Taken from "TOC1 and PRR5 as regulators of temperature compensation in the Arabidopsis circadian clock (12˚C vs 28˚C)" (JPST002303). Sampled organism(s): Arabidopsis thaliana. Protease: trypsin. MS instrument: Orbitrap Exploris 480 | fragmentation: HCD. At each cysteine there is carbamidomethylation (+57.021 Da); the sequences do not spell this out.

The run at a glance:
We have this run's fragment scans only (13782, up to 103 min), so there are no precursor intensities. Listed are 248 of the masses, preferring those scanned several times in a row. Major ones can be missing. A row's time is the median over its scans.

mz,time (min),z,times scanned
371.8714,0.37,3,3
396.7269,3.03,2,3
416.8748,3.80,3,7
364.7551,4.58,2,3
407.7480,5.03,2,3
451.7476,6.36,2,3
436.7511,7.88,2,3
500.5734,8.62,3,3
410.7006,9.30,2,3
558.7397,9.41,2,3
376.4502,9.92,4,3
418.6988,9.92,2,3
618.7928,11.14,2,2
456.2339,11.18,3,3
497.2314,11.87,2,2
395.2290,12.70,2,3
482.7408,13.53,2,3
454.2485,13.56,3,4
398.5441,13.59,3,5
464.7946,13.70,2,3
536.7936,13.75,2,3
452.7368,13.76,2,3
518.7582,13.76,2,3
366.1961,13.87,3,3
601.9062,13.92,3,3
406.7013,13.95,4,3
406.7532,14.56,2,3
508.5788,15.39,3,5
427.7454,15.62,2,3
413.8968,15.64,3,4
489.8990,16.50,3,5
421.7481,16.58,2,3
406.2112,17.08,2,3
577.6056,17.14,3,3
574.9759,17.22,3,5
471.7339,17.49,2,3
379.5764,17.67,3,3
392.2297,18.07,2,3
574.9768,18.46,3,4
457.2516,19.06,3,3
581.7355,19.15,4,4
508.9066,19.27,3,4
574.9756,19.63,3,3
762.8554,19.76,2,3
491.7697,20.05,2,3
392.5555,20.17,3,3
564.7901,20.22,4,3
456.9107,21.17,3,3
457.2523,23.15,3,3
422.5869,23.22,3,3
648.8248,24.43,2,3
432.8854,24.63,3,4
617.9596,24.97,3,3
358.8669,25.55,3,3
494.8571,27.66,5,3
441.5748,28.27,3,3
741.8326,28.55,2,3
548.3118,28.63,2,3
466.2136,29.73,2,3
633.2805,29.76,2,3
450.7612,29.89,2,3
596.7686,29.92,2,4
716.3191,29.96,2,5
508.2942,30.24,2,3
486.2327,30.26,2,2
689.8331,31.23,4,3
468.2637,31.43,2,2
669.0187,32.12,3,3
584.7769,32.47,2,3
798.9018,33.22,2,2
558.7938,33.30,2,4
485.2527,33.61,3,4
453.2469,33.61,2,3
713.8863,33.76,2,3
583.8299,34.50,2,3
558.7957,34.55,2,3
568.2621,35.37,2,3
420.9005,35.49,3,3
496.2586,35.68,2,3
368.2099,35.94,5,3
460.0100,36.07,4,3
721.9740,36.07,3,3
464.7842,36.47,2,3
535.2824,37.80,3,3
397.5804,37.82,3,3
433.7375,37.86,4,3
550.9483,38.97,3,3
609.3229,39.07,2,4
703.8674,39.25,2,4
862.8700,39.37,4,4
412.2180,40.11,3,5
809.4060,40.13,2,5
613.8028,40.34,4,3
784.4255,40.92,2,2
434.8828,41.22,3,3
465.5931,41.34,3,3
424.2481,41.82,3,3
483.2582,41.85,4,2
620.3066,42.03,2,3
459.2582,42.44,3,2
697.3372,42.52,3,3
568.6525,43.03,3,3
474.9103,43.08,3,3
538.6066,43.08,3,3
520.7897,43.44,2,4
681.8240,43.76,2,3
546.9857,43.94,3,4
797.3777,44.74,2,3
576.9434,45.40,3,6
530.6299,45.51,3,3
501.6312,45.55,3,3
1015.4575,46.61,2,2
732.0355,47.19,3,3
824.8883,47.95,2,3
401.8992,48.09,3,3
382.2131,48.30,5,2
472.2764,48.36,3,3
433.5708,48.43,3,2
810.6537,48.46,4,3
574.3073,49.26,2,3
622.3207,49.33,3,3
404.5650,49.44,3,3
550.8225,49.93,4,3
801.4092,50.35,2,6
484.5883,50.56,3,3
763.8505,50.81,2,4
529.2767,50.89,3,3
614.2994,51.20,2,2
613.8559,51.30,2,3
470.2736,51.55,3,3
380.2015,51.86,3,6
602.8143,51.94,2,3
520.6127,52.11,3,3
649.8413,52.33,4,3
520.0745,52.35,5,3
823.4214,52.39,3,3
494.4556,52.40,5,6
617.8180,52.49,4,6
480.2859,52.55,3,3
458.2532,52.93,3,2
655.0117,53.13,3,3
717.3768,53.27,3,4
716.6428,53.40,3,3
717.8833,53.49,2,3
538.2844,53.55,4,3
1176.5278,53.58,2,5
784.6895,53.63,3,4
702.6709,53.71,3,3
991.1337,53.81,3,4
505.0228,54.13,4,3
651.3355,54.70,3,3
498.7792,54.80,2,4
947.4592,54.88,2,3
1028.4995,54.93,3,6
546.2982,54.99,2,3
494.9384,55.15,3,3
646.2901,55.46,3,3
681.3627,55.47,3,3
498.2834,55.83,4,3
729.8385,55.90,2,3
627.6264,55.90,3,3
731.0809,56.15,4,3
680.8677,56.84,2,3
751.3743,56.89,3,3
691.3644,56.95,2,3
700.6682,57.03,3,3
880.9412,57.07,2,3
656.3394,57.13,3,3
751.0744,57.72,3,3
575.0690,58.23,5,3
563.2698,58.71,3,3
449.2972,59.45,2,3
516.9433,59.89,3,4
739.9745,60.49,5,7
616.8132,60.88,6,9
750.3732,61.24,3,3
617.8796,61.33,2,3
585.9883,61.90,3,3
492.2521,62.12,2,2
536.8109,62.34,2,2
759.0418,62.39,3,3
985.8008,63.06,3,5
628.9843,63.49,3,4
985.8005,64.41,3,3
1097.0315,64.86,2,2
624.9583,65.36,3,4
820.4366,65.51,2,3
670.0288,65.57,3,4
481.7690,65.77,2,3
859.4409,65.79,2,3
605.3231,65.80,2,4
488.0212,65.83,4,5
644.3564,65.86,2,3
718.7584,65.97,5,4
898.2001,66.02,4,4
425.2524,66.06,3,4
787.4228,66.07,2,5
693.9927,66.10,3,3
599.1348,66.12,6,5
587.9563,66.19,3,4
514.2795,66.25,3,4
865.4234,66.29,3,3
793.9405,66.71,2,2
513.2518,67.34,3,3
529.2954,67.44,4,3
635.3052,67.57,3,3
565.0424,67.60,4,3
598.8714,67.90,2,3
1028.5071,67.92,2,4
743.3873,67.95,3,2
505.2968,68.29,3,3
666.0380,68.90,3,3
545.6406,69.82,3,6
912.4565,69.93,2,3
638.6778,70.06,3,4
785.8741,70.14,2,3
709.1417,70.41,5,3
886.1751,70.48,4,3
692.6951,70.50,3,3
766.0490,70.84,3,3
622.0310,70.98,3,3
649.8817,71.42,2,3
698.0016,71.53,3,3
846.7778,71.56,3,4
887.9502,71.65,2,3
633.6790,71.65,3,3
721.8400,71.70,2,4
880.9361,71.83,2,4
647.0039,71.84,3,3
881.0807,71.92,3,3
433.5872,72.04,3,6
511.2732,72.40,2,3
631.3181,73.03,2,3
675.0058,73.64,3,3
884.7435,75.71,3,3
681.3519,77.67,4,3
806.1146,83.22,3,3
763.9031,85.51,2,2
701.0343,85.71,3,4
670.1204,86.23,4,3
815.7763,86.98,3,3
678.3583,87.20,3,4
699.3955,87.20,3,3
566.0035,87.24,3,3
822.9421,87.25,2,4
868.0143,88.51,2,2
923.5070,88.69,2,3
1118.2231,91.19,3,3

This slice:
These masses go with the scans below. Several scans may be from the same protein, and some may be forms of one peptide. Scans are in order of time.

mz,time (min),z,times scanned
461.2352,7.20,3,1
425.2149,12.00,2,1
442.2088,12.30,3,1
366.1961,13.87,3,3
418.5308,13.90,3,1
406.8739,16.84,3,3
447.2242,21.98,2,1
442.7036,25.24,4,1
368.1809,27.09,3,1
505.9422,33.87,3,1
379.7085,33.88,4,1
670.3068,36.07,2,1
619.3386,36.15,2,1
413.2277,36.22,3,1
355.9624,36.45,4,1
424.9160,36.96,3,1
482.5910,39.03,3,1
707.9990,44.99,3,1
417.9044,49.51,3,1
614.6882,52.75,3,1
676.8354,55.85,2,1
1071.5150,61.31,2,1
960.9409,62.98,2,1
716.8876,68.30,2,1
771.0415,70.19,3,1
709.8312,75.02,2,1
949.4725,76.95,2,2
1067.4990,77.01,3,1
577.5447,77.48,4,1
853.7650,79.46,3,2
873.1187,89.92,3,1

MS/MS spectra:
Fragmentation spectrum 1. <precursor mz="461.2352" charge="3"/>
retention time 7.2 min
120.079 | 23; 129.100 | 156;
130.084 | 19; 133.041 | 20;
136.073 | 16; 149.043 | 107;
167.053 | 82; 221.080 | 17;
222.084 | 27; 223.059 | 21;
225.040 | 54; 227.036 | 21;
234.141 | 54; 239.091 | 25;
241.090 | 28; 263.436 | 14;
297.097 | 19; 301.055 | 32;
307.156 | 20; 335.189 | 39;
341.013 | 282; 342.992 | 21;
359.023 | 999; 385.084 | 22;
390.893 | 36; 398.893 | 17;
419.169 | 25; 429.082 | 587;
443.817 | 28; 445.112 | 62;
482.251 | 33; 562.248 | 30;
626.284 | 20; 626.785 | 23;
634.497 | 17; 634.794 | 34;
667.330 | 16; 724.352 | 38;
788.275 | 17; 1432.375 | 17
Interpretation: LKQQCGGQFTSK - fairly high
What each peak is: 120.079 imm. F | 129.100 y1-H2O+ | 130.084 y1-NH3+ | 133.041 imm. C(cam) | 234.141 y2+ | 335.189 y3+ | 482.251 y4+ | 626.284 y11-NH3++ | 626.785 y11-NH3++ isotope | 634.794 y11++ | 667.330 y6+ | 724.352 y7+

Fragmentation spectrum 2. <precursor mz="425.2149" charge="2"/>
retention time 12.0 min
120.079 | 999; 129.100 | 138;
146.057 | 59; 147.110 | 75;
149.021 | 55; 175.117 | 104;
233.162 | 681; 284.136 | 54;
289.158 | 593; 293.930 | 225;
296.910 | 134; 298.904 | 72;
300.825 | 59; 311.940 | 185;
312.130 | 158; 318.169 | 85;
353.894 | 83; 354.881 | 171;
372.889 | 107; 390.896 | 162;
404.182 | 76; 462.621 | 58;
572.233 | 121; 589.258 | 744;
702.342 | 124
Interpretation: FINADNR - high
What each peak is: 120.079 imm. F | 175.117 y1+ | 233.162 a2+ | 289.158 y2+ | 404.182 y3+ | 572.233 y5-NH3+ | 589.258 y5+ | 702.342 y6+

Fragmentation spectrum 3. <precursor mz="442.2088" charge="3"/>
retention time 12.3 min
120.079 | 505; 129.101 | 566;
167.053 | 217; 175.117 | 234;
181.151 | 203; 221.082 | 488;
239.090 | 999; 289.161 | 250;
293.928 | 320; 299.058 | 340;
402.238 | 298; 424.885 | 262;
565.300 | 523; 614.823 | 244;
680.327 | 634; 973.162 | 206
Interpretation: SGENEKDYINR - high
What each peak is: 175.117 y1+ | 289.161 y2+ | 402.238 y3+ | 565.300 y4+ | 680.327 y5+

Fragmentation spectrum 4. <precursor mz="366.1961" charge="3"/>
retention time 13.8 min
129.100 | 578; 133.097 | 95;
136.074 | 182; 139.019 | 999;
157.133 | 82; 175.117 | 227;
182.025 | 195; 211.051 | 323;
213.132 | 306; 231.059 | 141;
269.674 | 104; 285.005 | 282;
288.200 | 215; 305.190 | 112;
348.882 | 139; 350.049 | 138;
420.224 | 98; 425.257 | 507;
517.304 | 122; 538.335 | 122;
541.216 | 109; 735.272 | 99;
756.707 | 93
Interpretation: EKDDALHLR - high
What each peak is: 175.117 y1+ | 213.132 y3++ | 269.674 y4++ | 288.200 y2+ | 305.190 y5++ | 425.257 y3+ | 538.335 y4+ | 541.216 b5-H2O+

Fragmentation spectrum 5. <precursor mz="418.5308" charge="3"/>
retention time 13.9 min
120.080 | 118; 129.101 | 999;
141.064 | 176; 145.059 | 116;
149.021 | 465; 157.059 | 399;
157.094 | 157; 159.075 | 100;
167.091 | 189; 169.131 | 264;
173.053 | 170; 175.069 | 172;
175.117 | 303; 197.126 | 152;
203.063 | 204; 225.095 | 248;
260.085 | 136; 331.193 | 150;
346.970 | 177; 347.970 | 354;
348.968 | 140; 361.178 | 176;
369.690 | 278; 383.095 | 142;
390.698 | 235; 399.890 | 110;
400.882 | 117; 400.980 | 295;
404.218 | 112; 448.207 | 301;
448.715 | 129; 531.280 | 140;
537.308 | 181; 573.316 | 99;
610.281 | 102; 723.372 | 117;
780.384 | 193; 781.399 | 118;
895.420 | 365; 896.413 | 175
Interpretation: SDGVDGGESFKR - high
What each peak is: 120.080 imm. F | 175.069 a2+ | 175.117 y1+ | 203.063 b2+ | 260.085 b3+ | 390.698 y7++ | 448.207 y8++ | 537.308 y4+ | 723.372 y6+ | 780.384 y7+ | 895.420 y8+

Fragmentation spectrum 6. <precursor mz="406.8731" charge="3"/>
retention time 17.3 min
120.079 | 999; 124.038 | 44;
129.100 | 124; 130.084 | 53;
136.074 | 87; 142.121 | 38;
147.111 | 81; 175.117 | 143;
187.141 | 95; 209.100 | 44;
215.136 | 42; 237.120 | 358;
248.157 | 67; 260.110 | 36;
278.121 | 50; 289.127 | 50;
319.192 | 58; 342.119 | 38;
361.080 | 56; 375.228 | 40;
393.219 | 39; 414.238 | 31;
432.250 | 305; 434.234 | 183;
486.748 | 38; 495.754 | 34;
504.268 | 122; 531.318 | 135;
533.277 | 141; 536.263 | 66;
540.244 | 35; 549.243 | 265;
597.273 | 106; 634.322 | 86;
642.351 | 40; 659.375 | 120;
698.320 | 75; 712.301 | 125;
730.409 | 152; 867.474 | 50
Interpretation: FGM(ox)HAQVGTVR - high
What each peak is: 120.079 imm. F | 175.117 y1+ | 209.100 int(HA) | 342.119 int(GM(ox)H) | 375.228 y3+ | 414.238 y4-H2O+ | 432.250 y4+ | 434.234 y8++ | 504.268 y10-CH4SO++ | 531.318 y5+ | 536.263 y10++ | 642.351 y6-NH3+ | 659.375 y6+ | 730.409 y7+ | 867.474 y8+

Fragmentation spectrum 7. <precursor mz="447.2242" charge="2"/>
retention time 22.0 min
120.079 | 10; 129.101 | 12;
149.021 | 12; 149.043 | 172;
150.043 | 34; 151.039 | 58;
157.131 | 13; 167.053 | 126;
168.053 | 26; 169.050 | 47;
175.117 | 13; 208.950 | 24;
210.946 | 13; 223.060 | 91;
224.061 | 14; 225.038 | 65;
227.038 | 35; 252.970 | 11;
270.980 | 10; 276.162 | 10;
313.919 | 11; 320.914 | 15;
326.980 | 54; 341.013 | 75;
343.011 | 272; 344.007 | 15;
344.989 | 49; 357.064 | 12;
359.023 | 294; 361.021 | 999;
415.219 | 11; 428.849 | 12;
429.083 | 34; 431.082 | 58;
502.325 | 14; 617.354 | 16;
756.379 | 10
Interpretation: M(ox)EDLITR - fairly high
What each peak is: 175.117 y1+ | 276.162 y2+ | 502.325 y4+ | 617.354 y5+

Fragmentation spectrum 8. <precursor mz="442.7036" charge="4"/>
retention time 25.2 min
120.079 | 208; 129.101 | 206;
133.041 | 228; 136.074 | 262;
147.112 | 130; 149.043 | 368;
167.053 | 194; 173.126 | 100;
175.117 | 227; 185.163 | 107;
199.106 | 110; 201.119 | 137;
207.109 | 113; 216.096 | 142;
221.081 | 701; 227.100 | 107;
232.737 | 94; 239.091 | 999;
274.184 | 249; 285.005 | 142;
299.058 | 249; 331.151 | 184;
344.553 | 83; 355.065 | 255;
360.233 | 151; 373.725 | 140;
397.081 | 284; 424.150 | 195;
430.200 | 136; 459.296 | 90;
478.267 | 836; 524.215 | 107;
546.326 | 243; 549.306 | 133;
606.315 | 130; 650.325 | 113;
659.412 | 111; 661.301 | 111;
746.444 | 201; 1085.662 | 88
Interpretation: RKDTCPECDGAGFVR - fairly high
What each peak is: 120.079 imm. F | 133.041 imm. C(cam) | 175.117 y1+ | 274.184 y2+ | 331.151 b5++ | 478.267 y4+ | 524.215 b8++ | 549.306 y5+ | 661.301 b5+

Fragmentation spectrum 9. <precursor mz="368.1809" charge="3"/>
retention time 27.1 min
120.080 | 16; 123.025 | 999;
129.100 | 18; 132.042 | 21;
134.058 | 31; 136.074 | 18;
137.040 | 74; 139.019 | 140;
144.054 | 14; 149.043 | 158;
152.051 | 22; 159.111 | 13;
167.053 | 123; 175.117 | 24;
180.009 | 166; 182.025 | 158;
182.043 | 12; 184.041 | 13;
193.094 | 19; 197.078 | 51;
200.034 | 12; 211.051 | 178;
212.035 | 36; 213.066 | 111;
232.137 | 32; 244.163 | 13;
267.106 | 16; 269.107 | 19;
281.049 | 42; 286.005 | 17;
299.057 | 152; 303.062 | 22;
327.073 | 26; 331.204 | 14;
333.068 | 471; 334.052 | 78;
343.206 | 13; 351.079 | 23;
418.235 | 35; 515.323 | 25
Interpretation: EHFDGVSVGR - fairly high
What each peak is: 120.080 imm. F | 134.058 b2++ | 175.117 y1+ | 232.137 y2+ | 267.106 b2+ | 331.204 y3+ | 418.235 y4+

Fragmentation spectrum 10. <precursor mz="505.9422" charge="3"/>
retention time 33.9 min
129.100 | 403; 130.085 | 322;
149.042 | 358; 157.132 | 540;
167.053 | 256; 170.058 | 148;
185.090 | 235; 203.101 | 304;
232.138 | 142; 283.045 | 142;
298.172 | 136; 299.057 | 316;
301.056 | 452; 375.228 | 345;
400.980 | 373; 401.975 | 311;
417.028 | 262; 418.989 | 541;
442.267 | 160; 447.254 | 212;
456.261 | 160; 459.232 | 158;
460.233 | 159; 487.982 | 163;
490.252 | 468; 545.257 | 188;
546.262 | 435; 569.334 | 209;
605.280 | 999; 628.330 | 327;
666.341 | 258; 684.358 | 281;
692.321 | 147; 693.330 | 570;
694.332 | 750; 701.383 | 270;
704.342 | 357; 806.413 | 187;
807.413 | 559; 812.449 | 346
Interpretation: ALLRDDKVDDLSR - high
What each peak is: 157.132 a2+ | 375.228 y3+ | 447.254 b8-H2O++ | 456.261 b8++ | 490.252 y4+ | 569.334 b5+ | 605.280 y5+ | 666.341 y11++ | 684.358 b6+ | 704.342 y6+ | 812.449 b7+

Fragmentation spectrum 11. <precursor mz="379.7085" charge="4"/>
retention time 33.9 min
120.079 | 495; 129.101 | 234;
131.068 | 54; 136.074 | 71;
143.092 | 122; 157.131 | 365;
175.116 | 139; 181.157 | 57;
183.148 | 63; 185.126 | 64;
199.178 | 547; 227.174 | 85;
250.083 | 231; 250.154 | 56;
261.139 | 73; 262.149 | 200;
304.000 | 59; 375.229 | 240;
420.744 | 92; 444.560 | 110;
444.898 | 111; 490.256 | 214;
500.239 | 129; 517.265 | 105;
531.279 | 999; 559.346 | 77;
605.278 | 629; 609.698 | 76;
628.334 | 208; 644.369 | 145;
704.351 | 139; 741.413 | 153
Same neutral mass as scan 10, in a different charge state and at about the same time. The peaks in common include scan 10's y3+, y4+, y5+ and y6+.
Interpretation: ALLRDDKVDDLSR - high
What each peak is: 157.131 a2+ | 175.116 y1+ | 185.126 b2+ | 262.149 y2+ | 375.229 y3+ | 444.560 y11+++ | 444.898 y11+++ isotope | 490.256 y4+ | 500.239 int(LRDD) | 605.278 y5+ | 704.351 y6+

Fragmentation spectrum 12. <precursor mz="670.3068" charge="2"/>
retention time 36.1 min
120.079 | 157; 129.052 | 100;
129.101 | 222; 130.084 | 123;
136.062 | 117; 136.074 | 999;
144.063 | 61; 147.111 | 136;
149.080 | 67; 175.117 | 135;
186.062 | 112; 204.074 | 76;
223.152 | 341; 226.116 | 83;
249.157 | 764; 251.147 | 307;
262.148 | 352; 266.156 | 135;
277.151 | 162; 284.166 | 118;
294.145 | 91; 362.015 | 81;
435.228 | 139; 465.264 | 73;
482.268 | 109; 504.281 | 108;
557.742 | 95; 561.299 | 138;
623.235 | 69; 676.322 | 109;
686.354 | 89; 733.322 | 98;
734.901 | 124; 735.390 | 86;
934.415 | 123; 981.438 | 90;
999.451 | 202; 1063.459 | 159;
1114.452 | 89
Interpretation: YLEEEDGPLM(ox)K - high
What each peak is: 129.101 y1-H2O+ | 130.084 y1-NH3+ | 136.074 imm. Y | 147.111 y1+ | 249.157 a2+ | 277.151 b2+ | 294.145 y2+ | 504.281 y4+ | 561.299 y5+ | 676.322 y6+ | 934.415 y8+ | 999.451 y9-CH4SO+ | 1063.459 y9+

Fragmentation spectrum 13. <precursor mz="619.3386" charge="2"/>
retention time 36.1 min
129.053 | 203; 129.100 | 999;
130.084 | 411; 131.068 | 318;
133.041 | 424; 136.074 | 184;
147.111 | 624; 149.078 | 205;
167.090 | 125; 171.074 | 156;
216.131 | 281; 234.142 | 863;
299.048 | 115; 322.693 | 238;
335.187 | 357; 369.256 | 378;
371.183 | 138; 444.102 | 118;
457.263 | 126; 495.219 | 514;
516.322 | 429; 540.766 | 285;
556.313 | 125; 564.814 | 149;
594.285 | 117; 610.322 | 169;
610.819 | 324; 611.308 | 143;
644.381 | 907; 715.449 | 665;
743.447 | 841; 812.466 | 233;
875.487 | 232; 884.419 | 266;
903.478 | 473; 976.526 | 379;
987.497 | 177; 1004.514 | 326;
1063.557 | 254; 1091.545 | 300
Interpretation: RLVFQVCTSK - high
What each peak is: 129.100 y1-H2O+ | 130.084 y1-NH3+ | 133.041 imm. C(cam) | 147.111 y1+ | 216.131 y2-H2O+ | 234.142 y2+ | 322.693 b5++ | 335.187 y3+ | 369.256 b3+ | 495.219 y4+ | 516.322 b4+ | 594.285 y5+ | 610.322 p-H2O++ | 610.819 p-NH3++ | 644.381 b5+ | 715.449 a6+ | 743.447 b6+ | 903.478 b7+ | 976.526 a8+ | 987.497 b8-NH3+ | 1004.514 b8+ | 1063.557 y9-H2O+ | 1091.545 b9+

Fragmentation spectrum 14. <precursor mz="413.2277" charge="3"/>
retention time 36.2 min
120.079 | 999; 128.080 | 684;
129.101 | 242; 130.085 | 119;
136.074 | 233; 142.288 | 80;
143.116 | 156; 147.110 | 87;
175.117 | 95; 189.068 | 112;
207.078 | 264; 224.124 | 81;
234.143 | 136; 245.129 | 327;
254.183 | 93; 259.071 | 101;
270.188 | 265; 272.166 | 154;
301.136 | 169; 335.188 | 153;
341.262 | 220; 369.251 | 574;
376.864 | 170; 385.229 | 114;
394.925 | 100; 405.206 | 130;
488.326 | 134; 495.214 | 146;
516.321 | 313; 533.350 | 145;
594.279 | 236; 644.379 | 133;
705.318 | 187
Same neutral mass as scan 13, at another charge and at about the same time. The peaks in common include that scan's b3+, b4+, b5+, y1+, y2+, y3+, y4+ and y5+.
Interpretation: RLVFQVCTSK - high
What each peak is: 120.079 imm. F | 129.101 y1-H2O+ | 130.085 y1-NH3+ | 147.110 y1+ | 234.143 y2+ | 270.188 b2+ | 335.188 y3+ | 341.262 a3+ | 369.251 b3+ | 488.326 a4+ | 495.214 y4+ | 516.321 b4+ | 594.279 y5+ | 644.379 b5+ | 705.318 y6-NH3+

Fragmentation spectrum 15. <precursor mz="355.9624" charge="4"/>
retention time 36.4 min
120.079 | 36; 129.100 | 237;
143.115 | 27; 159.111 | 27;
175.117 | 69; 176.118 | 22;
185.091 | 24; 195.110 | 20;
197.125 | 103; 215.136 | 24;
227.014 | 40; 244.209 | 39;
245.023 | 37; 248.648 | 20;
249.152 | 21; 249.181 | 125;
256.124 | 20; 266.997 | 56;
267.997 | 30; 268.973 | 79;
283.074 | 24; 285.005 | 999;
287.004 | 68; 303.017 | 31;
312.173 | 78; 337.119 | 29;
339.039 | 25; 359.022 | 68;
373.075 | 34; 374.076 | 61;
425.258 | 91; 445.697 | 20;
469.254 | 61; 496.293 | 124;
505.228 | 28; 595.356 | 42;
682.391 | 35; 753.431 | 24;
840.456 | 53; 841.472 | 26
Interpretation: ELLKPSASVALHR - high
What each peak is: 175.117 y1+ | 176.118 y1+ isotope | 215.136 a2+ | 248.648 y4++ | 312.173 y2+ | 425.258 y3+ | 469.254 y9++ | 496.293 y4+ | 595.356 y5+ | 682.391 y6+ | 753.431 y7+ | 840.456 y8+

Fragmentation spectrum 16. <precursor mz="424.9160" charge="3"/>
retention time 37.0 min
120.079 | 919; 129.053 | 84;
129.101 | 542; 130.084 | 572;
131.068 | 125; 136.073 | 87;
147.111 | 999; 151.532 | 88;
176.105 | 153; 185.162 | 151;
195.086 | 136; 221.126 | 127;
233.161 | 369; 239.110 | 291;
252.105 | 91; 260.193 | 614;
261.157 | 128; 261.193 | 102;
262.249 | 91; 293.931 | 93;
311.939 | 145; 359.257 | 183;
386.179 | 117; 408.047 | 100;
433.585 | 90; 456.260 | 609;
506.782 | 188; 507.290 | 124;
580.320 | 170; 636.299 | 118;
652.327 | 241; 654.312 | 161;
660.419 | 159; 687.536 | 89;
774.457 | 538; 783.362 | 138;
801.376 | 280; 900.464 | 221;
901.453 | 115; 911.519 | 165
Interpretation: IFTHNSTIVIK - high
What each peak is: 120.079 imm. F | 129.101 y1-H2O+ | 130.084 y1-NH3+ | 147.111 y1+ | 233.161 a2+ | 239.110 int(TH) | 252.105 int(HN) | 260.193 y2+ | 261.157 b2+ | 359.257 y3+ | 386.179 int(FTH) | 456.260 y8++ | 506.782 y9++ | 580.320 y10++ | 660.419 y6+ | 774.457 y7+ | 783.362 b7-H2O+ | 801.376 b7+ | 911.519 y8+

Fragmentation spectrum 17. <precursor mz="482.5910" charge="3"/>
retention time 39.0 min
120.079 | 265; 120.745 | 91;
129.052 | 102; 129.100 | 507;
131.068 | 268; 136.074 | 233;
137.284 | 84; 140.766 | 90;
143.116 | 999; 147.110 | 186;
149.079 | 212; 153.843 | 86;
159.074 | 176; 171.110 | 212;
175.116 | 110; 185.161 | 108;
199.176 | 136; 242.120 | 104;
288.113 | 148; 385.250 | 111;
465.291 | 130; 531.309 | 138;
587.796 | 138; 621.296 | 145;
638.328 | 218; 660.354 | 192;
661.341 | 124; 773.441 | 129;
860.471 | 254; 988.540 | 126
Interpretation: GITGEQSLEDRLK - high
What each peak is: 129.100 y1-H2O+ | 143.116 a2+ | 147.110 y1+ | 171.110 b2+ | 288.113 int(TGE) | 531.309 y4+ | 587.796 y10++ | 638.328 y11++ | 660.354 y5+ | 773.441 y6+ | 860.471 y7+ | 988.540 y8+

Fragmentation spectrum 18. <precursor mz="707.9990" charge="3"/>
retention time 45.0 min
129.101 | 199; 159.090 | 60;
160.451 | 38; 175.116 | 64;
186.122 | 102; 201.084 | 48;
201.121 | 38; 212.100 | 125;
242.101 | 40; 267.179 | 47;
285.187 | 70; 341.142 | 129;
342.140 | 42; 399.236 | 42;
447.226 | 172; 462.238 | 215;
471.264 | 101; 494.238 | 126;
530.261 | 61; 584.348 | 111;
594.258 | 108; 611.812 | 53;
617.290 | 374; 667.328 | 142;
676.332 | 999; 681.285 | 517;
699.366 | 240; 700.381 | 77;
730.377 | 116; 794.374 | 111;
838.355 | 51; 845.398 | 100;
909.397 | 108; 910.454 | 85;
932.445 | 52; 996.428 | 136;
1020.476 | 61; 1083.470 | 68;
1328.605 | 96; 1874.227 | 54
Interpretation: GKVWLDPNESSDISM(ox)ANSR - high
What each peak is: 159.090 imm. W | 175.116 y1+ | 186.122 b2+ | 267.179 b3-H2O+ | 285.187 b3+ | 341.142 int(PNE) | 399.236 int(VWL) | 447.226 y4+ | 471.264 b4+ | 530.261 y5-CH4SO+ | 584.348 b5+ | 594.258 y5+ | 617.290 y6-CH4SO+ | 681.285 y6+ | 699.366 b6+ | 730.377 y7-CH4SO+ | 794.374 y7+ | 845.398 y8-CH4SO+ | 909.397 y8+ | 910.454 b8+ | 996.428 y9+ | 1083.470 y10+ | 1328.605 b12+

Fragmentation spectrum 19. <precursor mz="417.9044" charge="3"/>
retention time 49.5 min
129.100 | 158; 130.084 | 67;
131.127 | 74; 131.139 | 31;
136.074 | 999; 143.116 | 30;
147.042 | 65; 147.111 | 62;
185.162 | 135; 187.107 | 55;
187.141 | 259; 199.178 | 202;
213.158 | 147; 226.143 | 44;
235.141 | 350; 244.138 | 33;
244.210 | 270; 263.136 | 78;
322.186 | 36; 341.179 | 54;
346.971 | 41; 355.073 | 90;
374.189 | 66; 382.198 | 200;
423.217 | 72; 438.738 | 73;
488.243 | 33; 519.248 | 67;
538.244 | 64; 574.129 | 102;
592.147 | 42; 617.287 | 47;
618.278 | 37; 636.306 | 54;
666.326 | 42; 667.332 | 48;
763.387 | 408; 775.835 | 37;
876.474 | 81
Interpretation: YVILPKDFEK - high
What each peak is: 129.100 y1-H2O+ | 130.084 y1-NH3+ | 136.074 imm. Y | 147.111 y1+ | 185.162 int(VI-CO) | 213.158 int(VI) | 235.141 a2+ | 263.136 b2+ | 341.179 int(PKD) | 382.198 y6++ | 423.217 y3+ | 438.738 y7++ | 488.243 int(PKDF) | 538.244 y4+ | 617.287 int(PKDFE) | 763.387 y6+ | 876.474 y7+

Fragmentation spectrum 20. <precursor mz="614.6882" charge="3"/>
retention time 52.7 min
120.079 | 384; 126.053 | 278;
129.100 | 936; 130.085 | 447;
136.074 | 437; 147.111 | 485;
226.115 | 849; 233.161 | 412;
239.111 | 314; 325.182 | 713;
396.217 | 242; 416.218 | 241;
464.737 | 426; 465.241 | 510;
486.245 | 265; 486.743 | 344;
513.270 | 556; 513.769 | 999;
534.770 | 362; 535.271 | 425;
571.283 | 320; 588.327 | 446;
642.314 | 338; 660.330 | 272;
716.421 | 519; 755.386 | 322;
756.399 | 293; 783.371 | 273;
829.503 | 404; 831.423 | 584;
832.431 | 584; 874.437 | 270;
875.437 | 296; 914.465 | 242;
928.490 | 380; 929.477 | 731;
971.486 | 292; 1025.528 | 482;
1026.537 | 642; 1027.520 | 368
Interpretation: IFTHNSTIVIKDVNLK - fairly high
What each peak is: 120.079 imm. F | 129.100 y1-H2O+ | 130.085 y1-NH3+ | 147.111 y1+ | 233.161 a2+ | 588.327 y5+ | 716.421 y6+ | 783.371 b7-H2O+ | 829.503 y7+ | 914.465 b8+

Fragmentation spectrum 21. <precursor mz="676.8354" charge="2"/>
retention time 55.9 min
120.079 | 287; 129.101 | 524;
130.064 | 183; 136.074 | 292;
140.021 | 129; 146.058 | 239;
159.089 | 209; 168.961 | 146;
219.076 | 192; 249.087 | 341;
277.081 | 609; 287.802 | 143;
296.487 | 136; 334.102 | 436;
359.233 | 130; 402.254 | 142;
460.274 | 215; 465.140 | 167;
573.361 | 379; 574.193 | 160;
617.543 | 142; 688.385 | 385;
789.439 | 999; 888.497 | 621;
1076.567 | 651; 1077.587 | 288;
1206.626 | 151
Interpretation: M(ox)EGMVTDLTLAR - fairly high
What each peak is: 249.087 a2+ | 277.081 b2+ | 334.102 b3+ | 359.233 y3+ | 460.274 y4+ | 465.140 b4+ | 573.361 y5+ | 688.385 y6+ | 789.439 y7+ | 888.497 y8+ | 1076.567 y10+

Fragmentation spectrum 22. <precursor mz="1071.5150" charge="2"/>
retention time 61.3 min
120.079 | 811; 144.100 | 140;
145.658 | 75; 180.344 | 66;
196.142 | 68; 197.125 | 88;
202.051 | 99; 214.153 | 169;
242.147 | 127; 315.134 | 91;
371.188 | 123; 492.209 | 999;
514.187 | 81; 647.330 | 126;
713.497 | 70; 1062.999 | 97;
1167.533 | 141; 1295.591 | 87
Interpretation: QLEFTDIQEEYVKDEQK - fairly high
What each peak is: 120.079 imm. F | 214.153 a2+ | 242.147 b2+ | 371.188 b3+ | 647.330 y5+ | 1062.999 p-NH3++ | 1167.533 y9+ | 1295.591 y10+

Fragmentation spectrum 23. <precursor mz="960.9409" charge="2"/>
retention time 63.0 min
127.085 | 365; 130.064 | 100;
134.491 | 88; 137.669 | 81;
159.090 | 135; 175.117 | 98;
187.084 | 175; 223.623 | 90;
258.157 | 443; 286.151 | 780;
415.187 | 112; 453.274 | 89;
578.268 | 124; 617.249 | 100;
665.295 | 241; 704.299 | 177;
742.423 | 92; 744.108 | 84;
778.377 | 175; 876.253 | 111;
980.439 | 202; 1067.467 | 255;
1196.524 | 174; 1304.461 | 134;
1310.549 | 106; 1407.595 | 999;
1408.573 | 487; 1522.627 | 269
Interpretation: VWLDPNESSDISMANSR - high
What each peak is: 159.090 imm. W | 175.117 y1+ | 258.157 a2+ | 286.151 b2+ | 578.268 y5+ | 665.295 y6+ | 704.299 y13++ | 778.377 y7+ | 980.439 y9+ | 1067.467 y10+ | 1196.524 y11+ | 1310.549 y12+ | 1407.595 y13+ | 1522.627 y14+

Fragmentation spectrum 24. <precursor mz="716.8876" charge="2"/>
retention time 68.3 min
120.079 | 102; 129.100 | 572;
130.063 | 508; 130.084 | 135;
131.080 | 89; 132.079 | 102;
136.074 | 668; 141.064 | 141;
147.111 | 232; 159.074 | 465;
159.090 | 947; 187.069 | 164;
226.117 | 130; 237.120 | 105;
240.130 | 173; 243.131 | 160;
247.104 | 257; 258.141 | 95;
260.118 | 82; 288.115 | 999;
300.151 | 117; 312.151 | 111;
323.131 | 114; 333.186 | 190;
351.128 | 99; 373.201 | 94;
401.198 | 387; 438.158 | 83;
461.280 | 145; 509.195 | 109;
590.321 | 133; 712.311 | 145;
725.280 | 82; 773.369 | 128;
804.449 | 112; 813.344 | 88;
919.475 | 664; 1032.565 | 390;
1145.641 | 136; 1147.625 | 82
Interpretation: TGELIDTIEKWK - high
What each peak is: 129.100 y1-H2O+ | 130.084 y1-NH3+ | 131.080 a2+ | 141.064 b2-H2O+ | 147.111 y1+ | 159.074 b2+ | 159.090 imm. W | 187.069 int(GE) | 240.130 int(EK-H2O) | 243.131 int(EL) | 258.141 int(EK) | 260.118 a3+ | 288.115 b3+ | 300.151 int(GEL) | 333.186 y2+ | 373.201 a4+ | 401.198 b4+ | 461.280 y3+ | 590.321 y4+ | 804.449 y6+ | 919.475 y7+ | 1032.565 y8+ | 1145.641 y9+

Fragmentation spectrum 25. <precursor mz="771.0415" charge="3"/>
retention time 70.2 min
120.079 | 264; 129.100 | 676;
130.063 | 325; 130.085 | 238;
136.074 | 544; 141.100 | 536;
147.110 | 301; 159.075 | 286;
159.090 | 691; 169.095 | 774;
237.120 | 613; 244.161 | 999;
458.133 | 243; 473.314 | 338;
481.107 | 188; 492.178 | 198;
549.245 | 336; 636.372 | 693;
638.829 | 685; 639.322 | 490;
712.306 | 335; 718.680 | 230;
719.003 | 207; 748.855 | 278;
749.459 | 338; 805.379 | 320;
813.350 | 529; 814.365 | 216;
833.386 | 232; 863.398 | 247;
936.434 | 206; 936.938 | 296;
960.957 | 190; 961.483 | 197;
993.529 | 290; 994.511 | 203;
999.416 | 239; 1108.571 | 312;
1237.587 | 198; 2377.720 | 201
Interpretation: ASPALM(ox)DLSTADEEDLYGRLK - fairly high
What each peak is: 129.100 y1-H2O+ | 130.085 y1-NH3+ | 136.074 imm. Y | 147.110 y1+ | 159.075 b2+ | 473.314 y4+ | 636.372 y5+ | 748.855 y13++ | 749.459 y6+ | 936.434 y16++ | 936.938 y16++ isotope | 993.529 y8+ | 1237.587 y10+

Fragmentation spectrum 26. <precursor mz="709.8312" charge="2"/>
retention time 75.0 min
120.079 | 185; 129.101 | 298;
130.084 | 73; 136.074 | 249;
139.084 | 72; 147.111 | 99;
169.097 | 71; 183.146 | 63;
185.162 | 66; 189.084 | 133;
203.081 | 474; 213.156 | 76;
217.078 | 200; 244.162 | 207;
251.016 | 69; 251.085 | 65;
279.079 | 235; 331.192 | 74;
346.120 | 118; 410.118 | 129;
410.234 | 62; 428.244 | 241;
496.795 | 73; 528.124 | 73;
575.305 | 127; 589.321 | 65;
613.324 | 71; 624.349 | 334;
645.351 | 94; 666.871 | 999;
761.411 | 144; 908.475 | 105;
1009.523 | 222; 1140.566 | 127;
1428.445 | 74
Interpretation: M(ox)MMTFSVFPSPK - low; or MM(ox)MTFSVFPSPK - low
Localization is not certain.
What each peak is, assuming the first: 120.079 imm. F | 129.101 y1-H2O+ | 130.084 y1-NH3+ | 147.111 y1+ | 244.162 y2+ | 251.085 a2+ | 279.079 b2+ | 331.192 y3+ | 346.120 b3-CH4SO+ | 410.118 b3+ | 410.234 y4-H2O+ | 428.244 y4+ | 575.305 y5+ | 761.411 y7+ | 908.475 y8+ | 1009.523 y9+ | 1140.566 y10+

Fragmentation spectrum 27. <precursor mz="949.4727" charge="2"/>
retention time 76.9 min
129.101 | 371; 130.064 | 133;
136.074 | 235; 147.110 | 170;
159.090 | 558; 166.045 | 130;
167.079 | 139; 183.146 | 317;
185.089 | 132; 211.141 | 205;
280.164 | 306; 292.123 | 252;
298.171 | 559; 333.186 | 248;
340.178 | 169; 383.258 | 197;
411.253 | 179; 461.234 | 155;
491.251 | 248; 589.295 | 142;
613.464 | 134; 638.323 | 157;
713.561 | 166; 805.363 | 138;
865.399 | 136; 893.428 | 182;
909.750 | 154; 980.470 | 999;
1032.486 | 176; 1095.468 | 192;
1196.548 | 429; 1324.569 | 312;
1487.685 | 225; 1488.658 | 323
Interpretation: LPSLYQTDPSGTFSAWK - high
What each peak is: 129.101 y1-H2O+ | 136.074 imm. Y | 147.110 y1+ | 159.090 imm. W | 167.079 int(PS-H2O) | 183.146 a2+ | 185.089 int(PS) | 211.141 b2+ | 280.164 b3-H2O+ | 292.123 int(YQ) | 298.171 b3+ | 333.186 y2+ | 383.258 a4+ | 411.253 b4+ | 461.234 int(PSLY) | 491.251 y4+ | 638.323 y5+ | 865.399 y8-H2O+ | 980.470 y9+ | 1196.548 y11+ | 1487.685 y13+

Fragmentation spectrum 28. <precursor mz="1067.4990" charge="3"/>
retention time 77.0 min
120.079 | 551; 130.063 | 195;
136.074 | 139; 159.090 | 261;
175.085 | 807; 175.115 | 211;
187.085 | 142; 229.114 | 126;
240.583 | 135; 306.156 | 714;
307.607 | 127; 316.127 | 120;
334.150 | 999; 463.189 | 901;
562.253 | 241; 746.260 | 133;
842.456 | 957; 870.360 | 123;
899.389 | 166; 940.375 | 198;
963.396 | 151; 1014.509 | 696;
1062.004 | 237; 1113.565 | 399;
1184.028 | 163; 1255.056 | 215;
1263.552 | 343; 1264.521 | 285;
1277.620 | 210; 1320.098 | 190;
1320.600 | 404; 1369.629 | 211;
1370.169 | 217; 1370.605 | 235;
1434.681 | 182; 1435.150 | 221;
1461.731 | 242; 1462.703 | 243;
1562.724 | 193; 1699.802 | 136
Interpretation: FWEVICDEHGIDHTGQYVGDSPLQLER - low
What each peak is: 120.079 imm. F | 136.074 imm. Y | 159.090 imm. W | 175.115 y1+ | 229.114 int(EV) | 306.156 a2+ | 316.127 int(WE) | 334.150 b2+ | 463.189 b3+ | 562.253 b4+ | 842.456 y7+ | 870.360 b14++ | 1014.509 y9+ | 1113.565 y10+ | 1255.056 y22-NH3++ | 1263.552 y22++ | 1320.098 y23++ | 1320.600 y23++ isotope | 1369.629 y24++ | 1461.731 y13+ | 1699.802 y15+

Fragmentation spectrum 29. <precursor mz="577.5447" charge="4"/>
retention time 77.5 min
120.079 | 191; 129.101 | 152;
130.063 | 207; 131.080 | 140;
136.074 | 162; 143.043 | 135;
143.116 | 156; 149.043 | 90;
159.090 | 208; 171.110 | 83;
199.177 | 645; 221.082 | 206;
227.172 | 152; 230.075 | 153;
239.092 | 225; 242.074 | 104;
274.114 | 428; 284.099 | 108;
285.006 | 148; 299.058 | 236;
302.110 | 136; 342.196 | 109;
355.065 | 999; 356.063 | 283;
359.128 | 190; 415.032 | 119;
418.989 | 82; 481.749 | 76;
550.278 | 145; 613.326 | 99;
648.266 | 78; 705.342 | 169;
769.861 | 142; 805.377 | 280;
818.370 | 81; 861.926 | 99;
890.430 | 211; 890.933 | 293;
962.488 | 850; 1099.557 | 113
Interpretation: LIDWGLAEFYHPGKEYNVR - high
What each peak is: 120.079 imm. F | 136.074 imm. Y | 143.116 int(GL-CO) | 159.090 imm. W | 171.110 int(GL) | 199.177 a2+ | 227.172 b2+ | 274.114 int(DW-CO) | 302.110 int(DW) | 342.196 b3+ | 359.128 int(DWG) | 481.749 y8++ | 550.278 y9++ | 705.342 y11++ | 769.861 y12++ | 805.377 y13++ | 861.926 y14++ | 890.430 y15++ | 890.933 y15++ isotope | 962.488 y8+ | 1099.557 y9+

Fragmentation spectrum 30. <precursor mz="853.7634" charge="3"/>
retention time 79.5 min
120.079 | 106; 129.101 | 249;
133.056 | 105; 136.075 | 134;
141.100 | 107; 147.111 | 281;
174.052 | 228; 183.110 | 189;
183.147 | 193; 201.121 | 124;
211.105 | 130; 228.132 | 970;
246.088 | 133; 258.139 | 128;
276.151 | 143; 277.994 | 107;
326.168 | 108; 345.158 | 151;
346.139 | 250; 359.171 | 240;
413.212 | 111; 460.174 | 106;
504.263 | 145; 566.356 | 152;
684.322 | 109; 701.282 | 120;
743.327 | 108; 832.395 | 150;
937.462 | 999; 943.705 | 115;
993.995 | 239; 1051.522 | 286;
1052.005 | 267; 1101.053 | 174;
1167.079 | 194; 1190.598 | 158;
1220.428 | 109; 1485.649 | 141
Interpretation: INMVDLPLGATEDRVCGTIDIEK - fairly high
What each peak is: 129.101 y1-H2O+ | 147.111 y1+ | 211.105 b2-NH3+ | 228.132 b2+ | 246.088 int(NM) | 258.139 y2-H2O+ | 276.151 y2+ | 326.168 int(DLP) | 345.158 int(NMV) | 346.139 int(MVD) | 359.171 b3+ | 504.263 y4+ | 832.395 y15++ | 937.462 y17++ | 993.995 y18++ | 1051.522 y19++ | 1101.053 y20++ | 1190.598 y10+

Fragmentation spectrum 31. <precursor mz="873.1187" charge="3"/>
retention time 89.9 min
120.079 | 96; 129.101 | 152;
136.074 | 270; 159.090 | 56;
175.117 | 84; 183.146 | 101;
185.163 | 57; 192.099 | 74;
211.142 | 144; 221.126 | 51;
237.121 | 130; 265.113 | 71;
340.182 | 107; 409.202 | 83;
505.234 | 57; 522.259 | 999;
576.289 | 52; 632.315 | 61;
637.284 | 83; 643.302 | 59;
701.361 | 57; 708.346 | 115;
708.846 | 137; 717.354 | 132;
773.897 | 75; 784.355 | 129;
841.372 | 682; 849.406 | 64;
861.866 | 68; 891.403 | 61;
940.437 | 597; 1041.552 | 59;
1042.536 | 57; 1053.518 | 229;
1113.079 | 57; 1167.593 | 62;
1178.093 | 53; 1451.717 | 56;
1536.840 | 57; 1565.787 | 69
Interpretation: YTQSGGVRPFGLSTLIVGFDPYSR - fairly high
What each peak is: 120.079 imm. F | 136.074 imm. Y | 175.117 y1+ | 237.121 a2+ | 265.113 b2+ | 505.234 y4-NH3+ | 522.259 y4+ | 632.315 b12++ | 637.284 y5+ | 717.354 b14-H2O++ | 773.897 b15-H2O++ | 784.355 y6+ | 841.372 y7+ | 849.406 b8+ | 940.437 y8+ | 1053.518 y9+ | 1113.079 y21++ | 1451.717 b14+

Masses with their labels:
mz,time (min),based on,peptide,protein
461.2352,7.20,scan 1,LKQQCGGQFTSK,CUL1
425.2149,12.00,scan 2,FINADNR,CKA2
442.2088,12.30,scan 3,SGENEKDYINR,GC6
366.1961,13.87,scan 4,EKDDALHLR,HSP23.5
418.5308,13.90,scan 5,SDGVDGGESFKR,CID11
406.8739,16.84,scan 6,FGM(ox)HAQVGTVR,CHLI1 (or a close relative)
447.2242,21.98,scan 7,M(ox)EDLITR,CUL1
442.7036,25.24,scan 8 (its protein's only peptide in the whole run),RKDTCPECDGAGFVR,Transmembrane protein (A0A654FXJ4) (rests on one peptide)
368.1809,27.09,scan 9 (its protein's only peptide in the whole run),EHFDGVSVGR,GCD1 (rests on one peptide)
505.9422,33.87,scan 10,ALLRDDKVDDLSR,CUL1
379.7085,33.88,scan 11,ALLRDDKVDDLSR,CUL1
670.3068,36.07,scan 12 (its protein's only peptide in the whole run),YLEEEDGPLM(ox)K,OEP163 (rests on one peptide)
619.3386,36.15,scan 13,RLVFQVCTSK,RPT3
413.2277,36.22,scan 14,RLVFQVCTSK,RPT3
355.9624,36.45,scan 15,ELLKPSASVALHR,RPT3
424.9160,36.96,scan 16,IFTHNSTIVIK,RPL24
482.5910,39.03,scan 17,GITGEQSLEDRLK,GRXS17
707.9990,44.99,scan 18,GKVWLDPNESSDISM(ox)ANSR,RPL19A
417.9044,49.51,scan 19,YVILPKDFEK,RPT3
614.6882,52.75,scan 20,IFTHNSTIVIKDVNLK,RPL24
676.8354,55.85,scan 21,M(ox)EGMVTDLTLAR,CUL1
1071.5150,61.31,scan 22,QLEFTDIQEEYVKDEQK,RPT3
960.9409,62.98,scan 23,VWLDPNESSDISMANSR,RPL19A
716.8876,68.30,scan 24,TGELIDTIEKWK,RPL24
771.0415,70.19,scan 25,ASPALM(ox)DLSTADEEDLYGRLK,RPT3
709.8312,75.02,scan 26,M(ox)MMTFSVFPSPK (site uncertain),TUBB4 (or a close relative)
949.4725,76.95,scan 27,LPSLYQTDPSGTFSAWK,PAD2
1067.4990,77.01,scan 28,FWEVICDEHGIDHTGQYVGDSPLQLER (uncertain),"TUBB4, if the peptide is right"
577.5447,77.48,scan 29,LIDWGLAEFYHPGKEYNVR,CKA2 (or a close relative)
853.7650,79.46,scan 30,INMVDLPLGATEDRVCGTIDIEK,CHLI1 (or a close relative)
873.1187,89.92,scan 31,YTQSGGVRPFGLSTLIVGFDPYSR,PAD2

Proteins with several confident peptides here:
- Scans 1, 7, 10, 11 and 21: 4 peptides of Cullin-1 (CUL1, Q94AH6). These scans cover residues 273-285, 459-482 and 715-721 of its 738 residues.
- Scans 2 and 29: 2 peptides of Casein kinase II subunit alpha-2 (CKA2, Q08466). These scans cover residues 238-256 and 349-355 of its 403 residues. 1 of the peptides could also come from a close relative.
- Scans 6 and 30: 2 peptides of Magnesium-chelatase subunit ChlI-1, chloroplastic (CHLI1, P16127). These scans cover residues 178-200 and 283-293 of its 424 residues. Each could also come from a close relative.
- Scans 13, 14, 15, 19, 22 and 25: 5 peptides of 26S proteasome regulatory subunit 6B homolog (RPT3, Q9SEI4). These scans cover residues 15-35, 40-56, 112-124, 332-341 and 382-391 of its 408 residues.
- Scans 16, 20 and 24: 3 peptides of Large ribosomal subunit protein uL24c (RPL24, P92959). These scans cover residues 96-111 and 168-179 of its 198 residues.
- Scans 18 and 23: 2 peptides of Large ribosomal subunit protein eL19x (RPL19A, Q9SRX2). These scans cover residues 20-38 of its 214 residues.
- Scans 27 and 31: 2 peptides of Proteasome subunit alpha type-7-B (PAD2, O24616). These scans cover residues 119-159 of its 250 residues.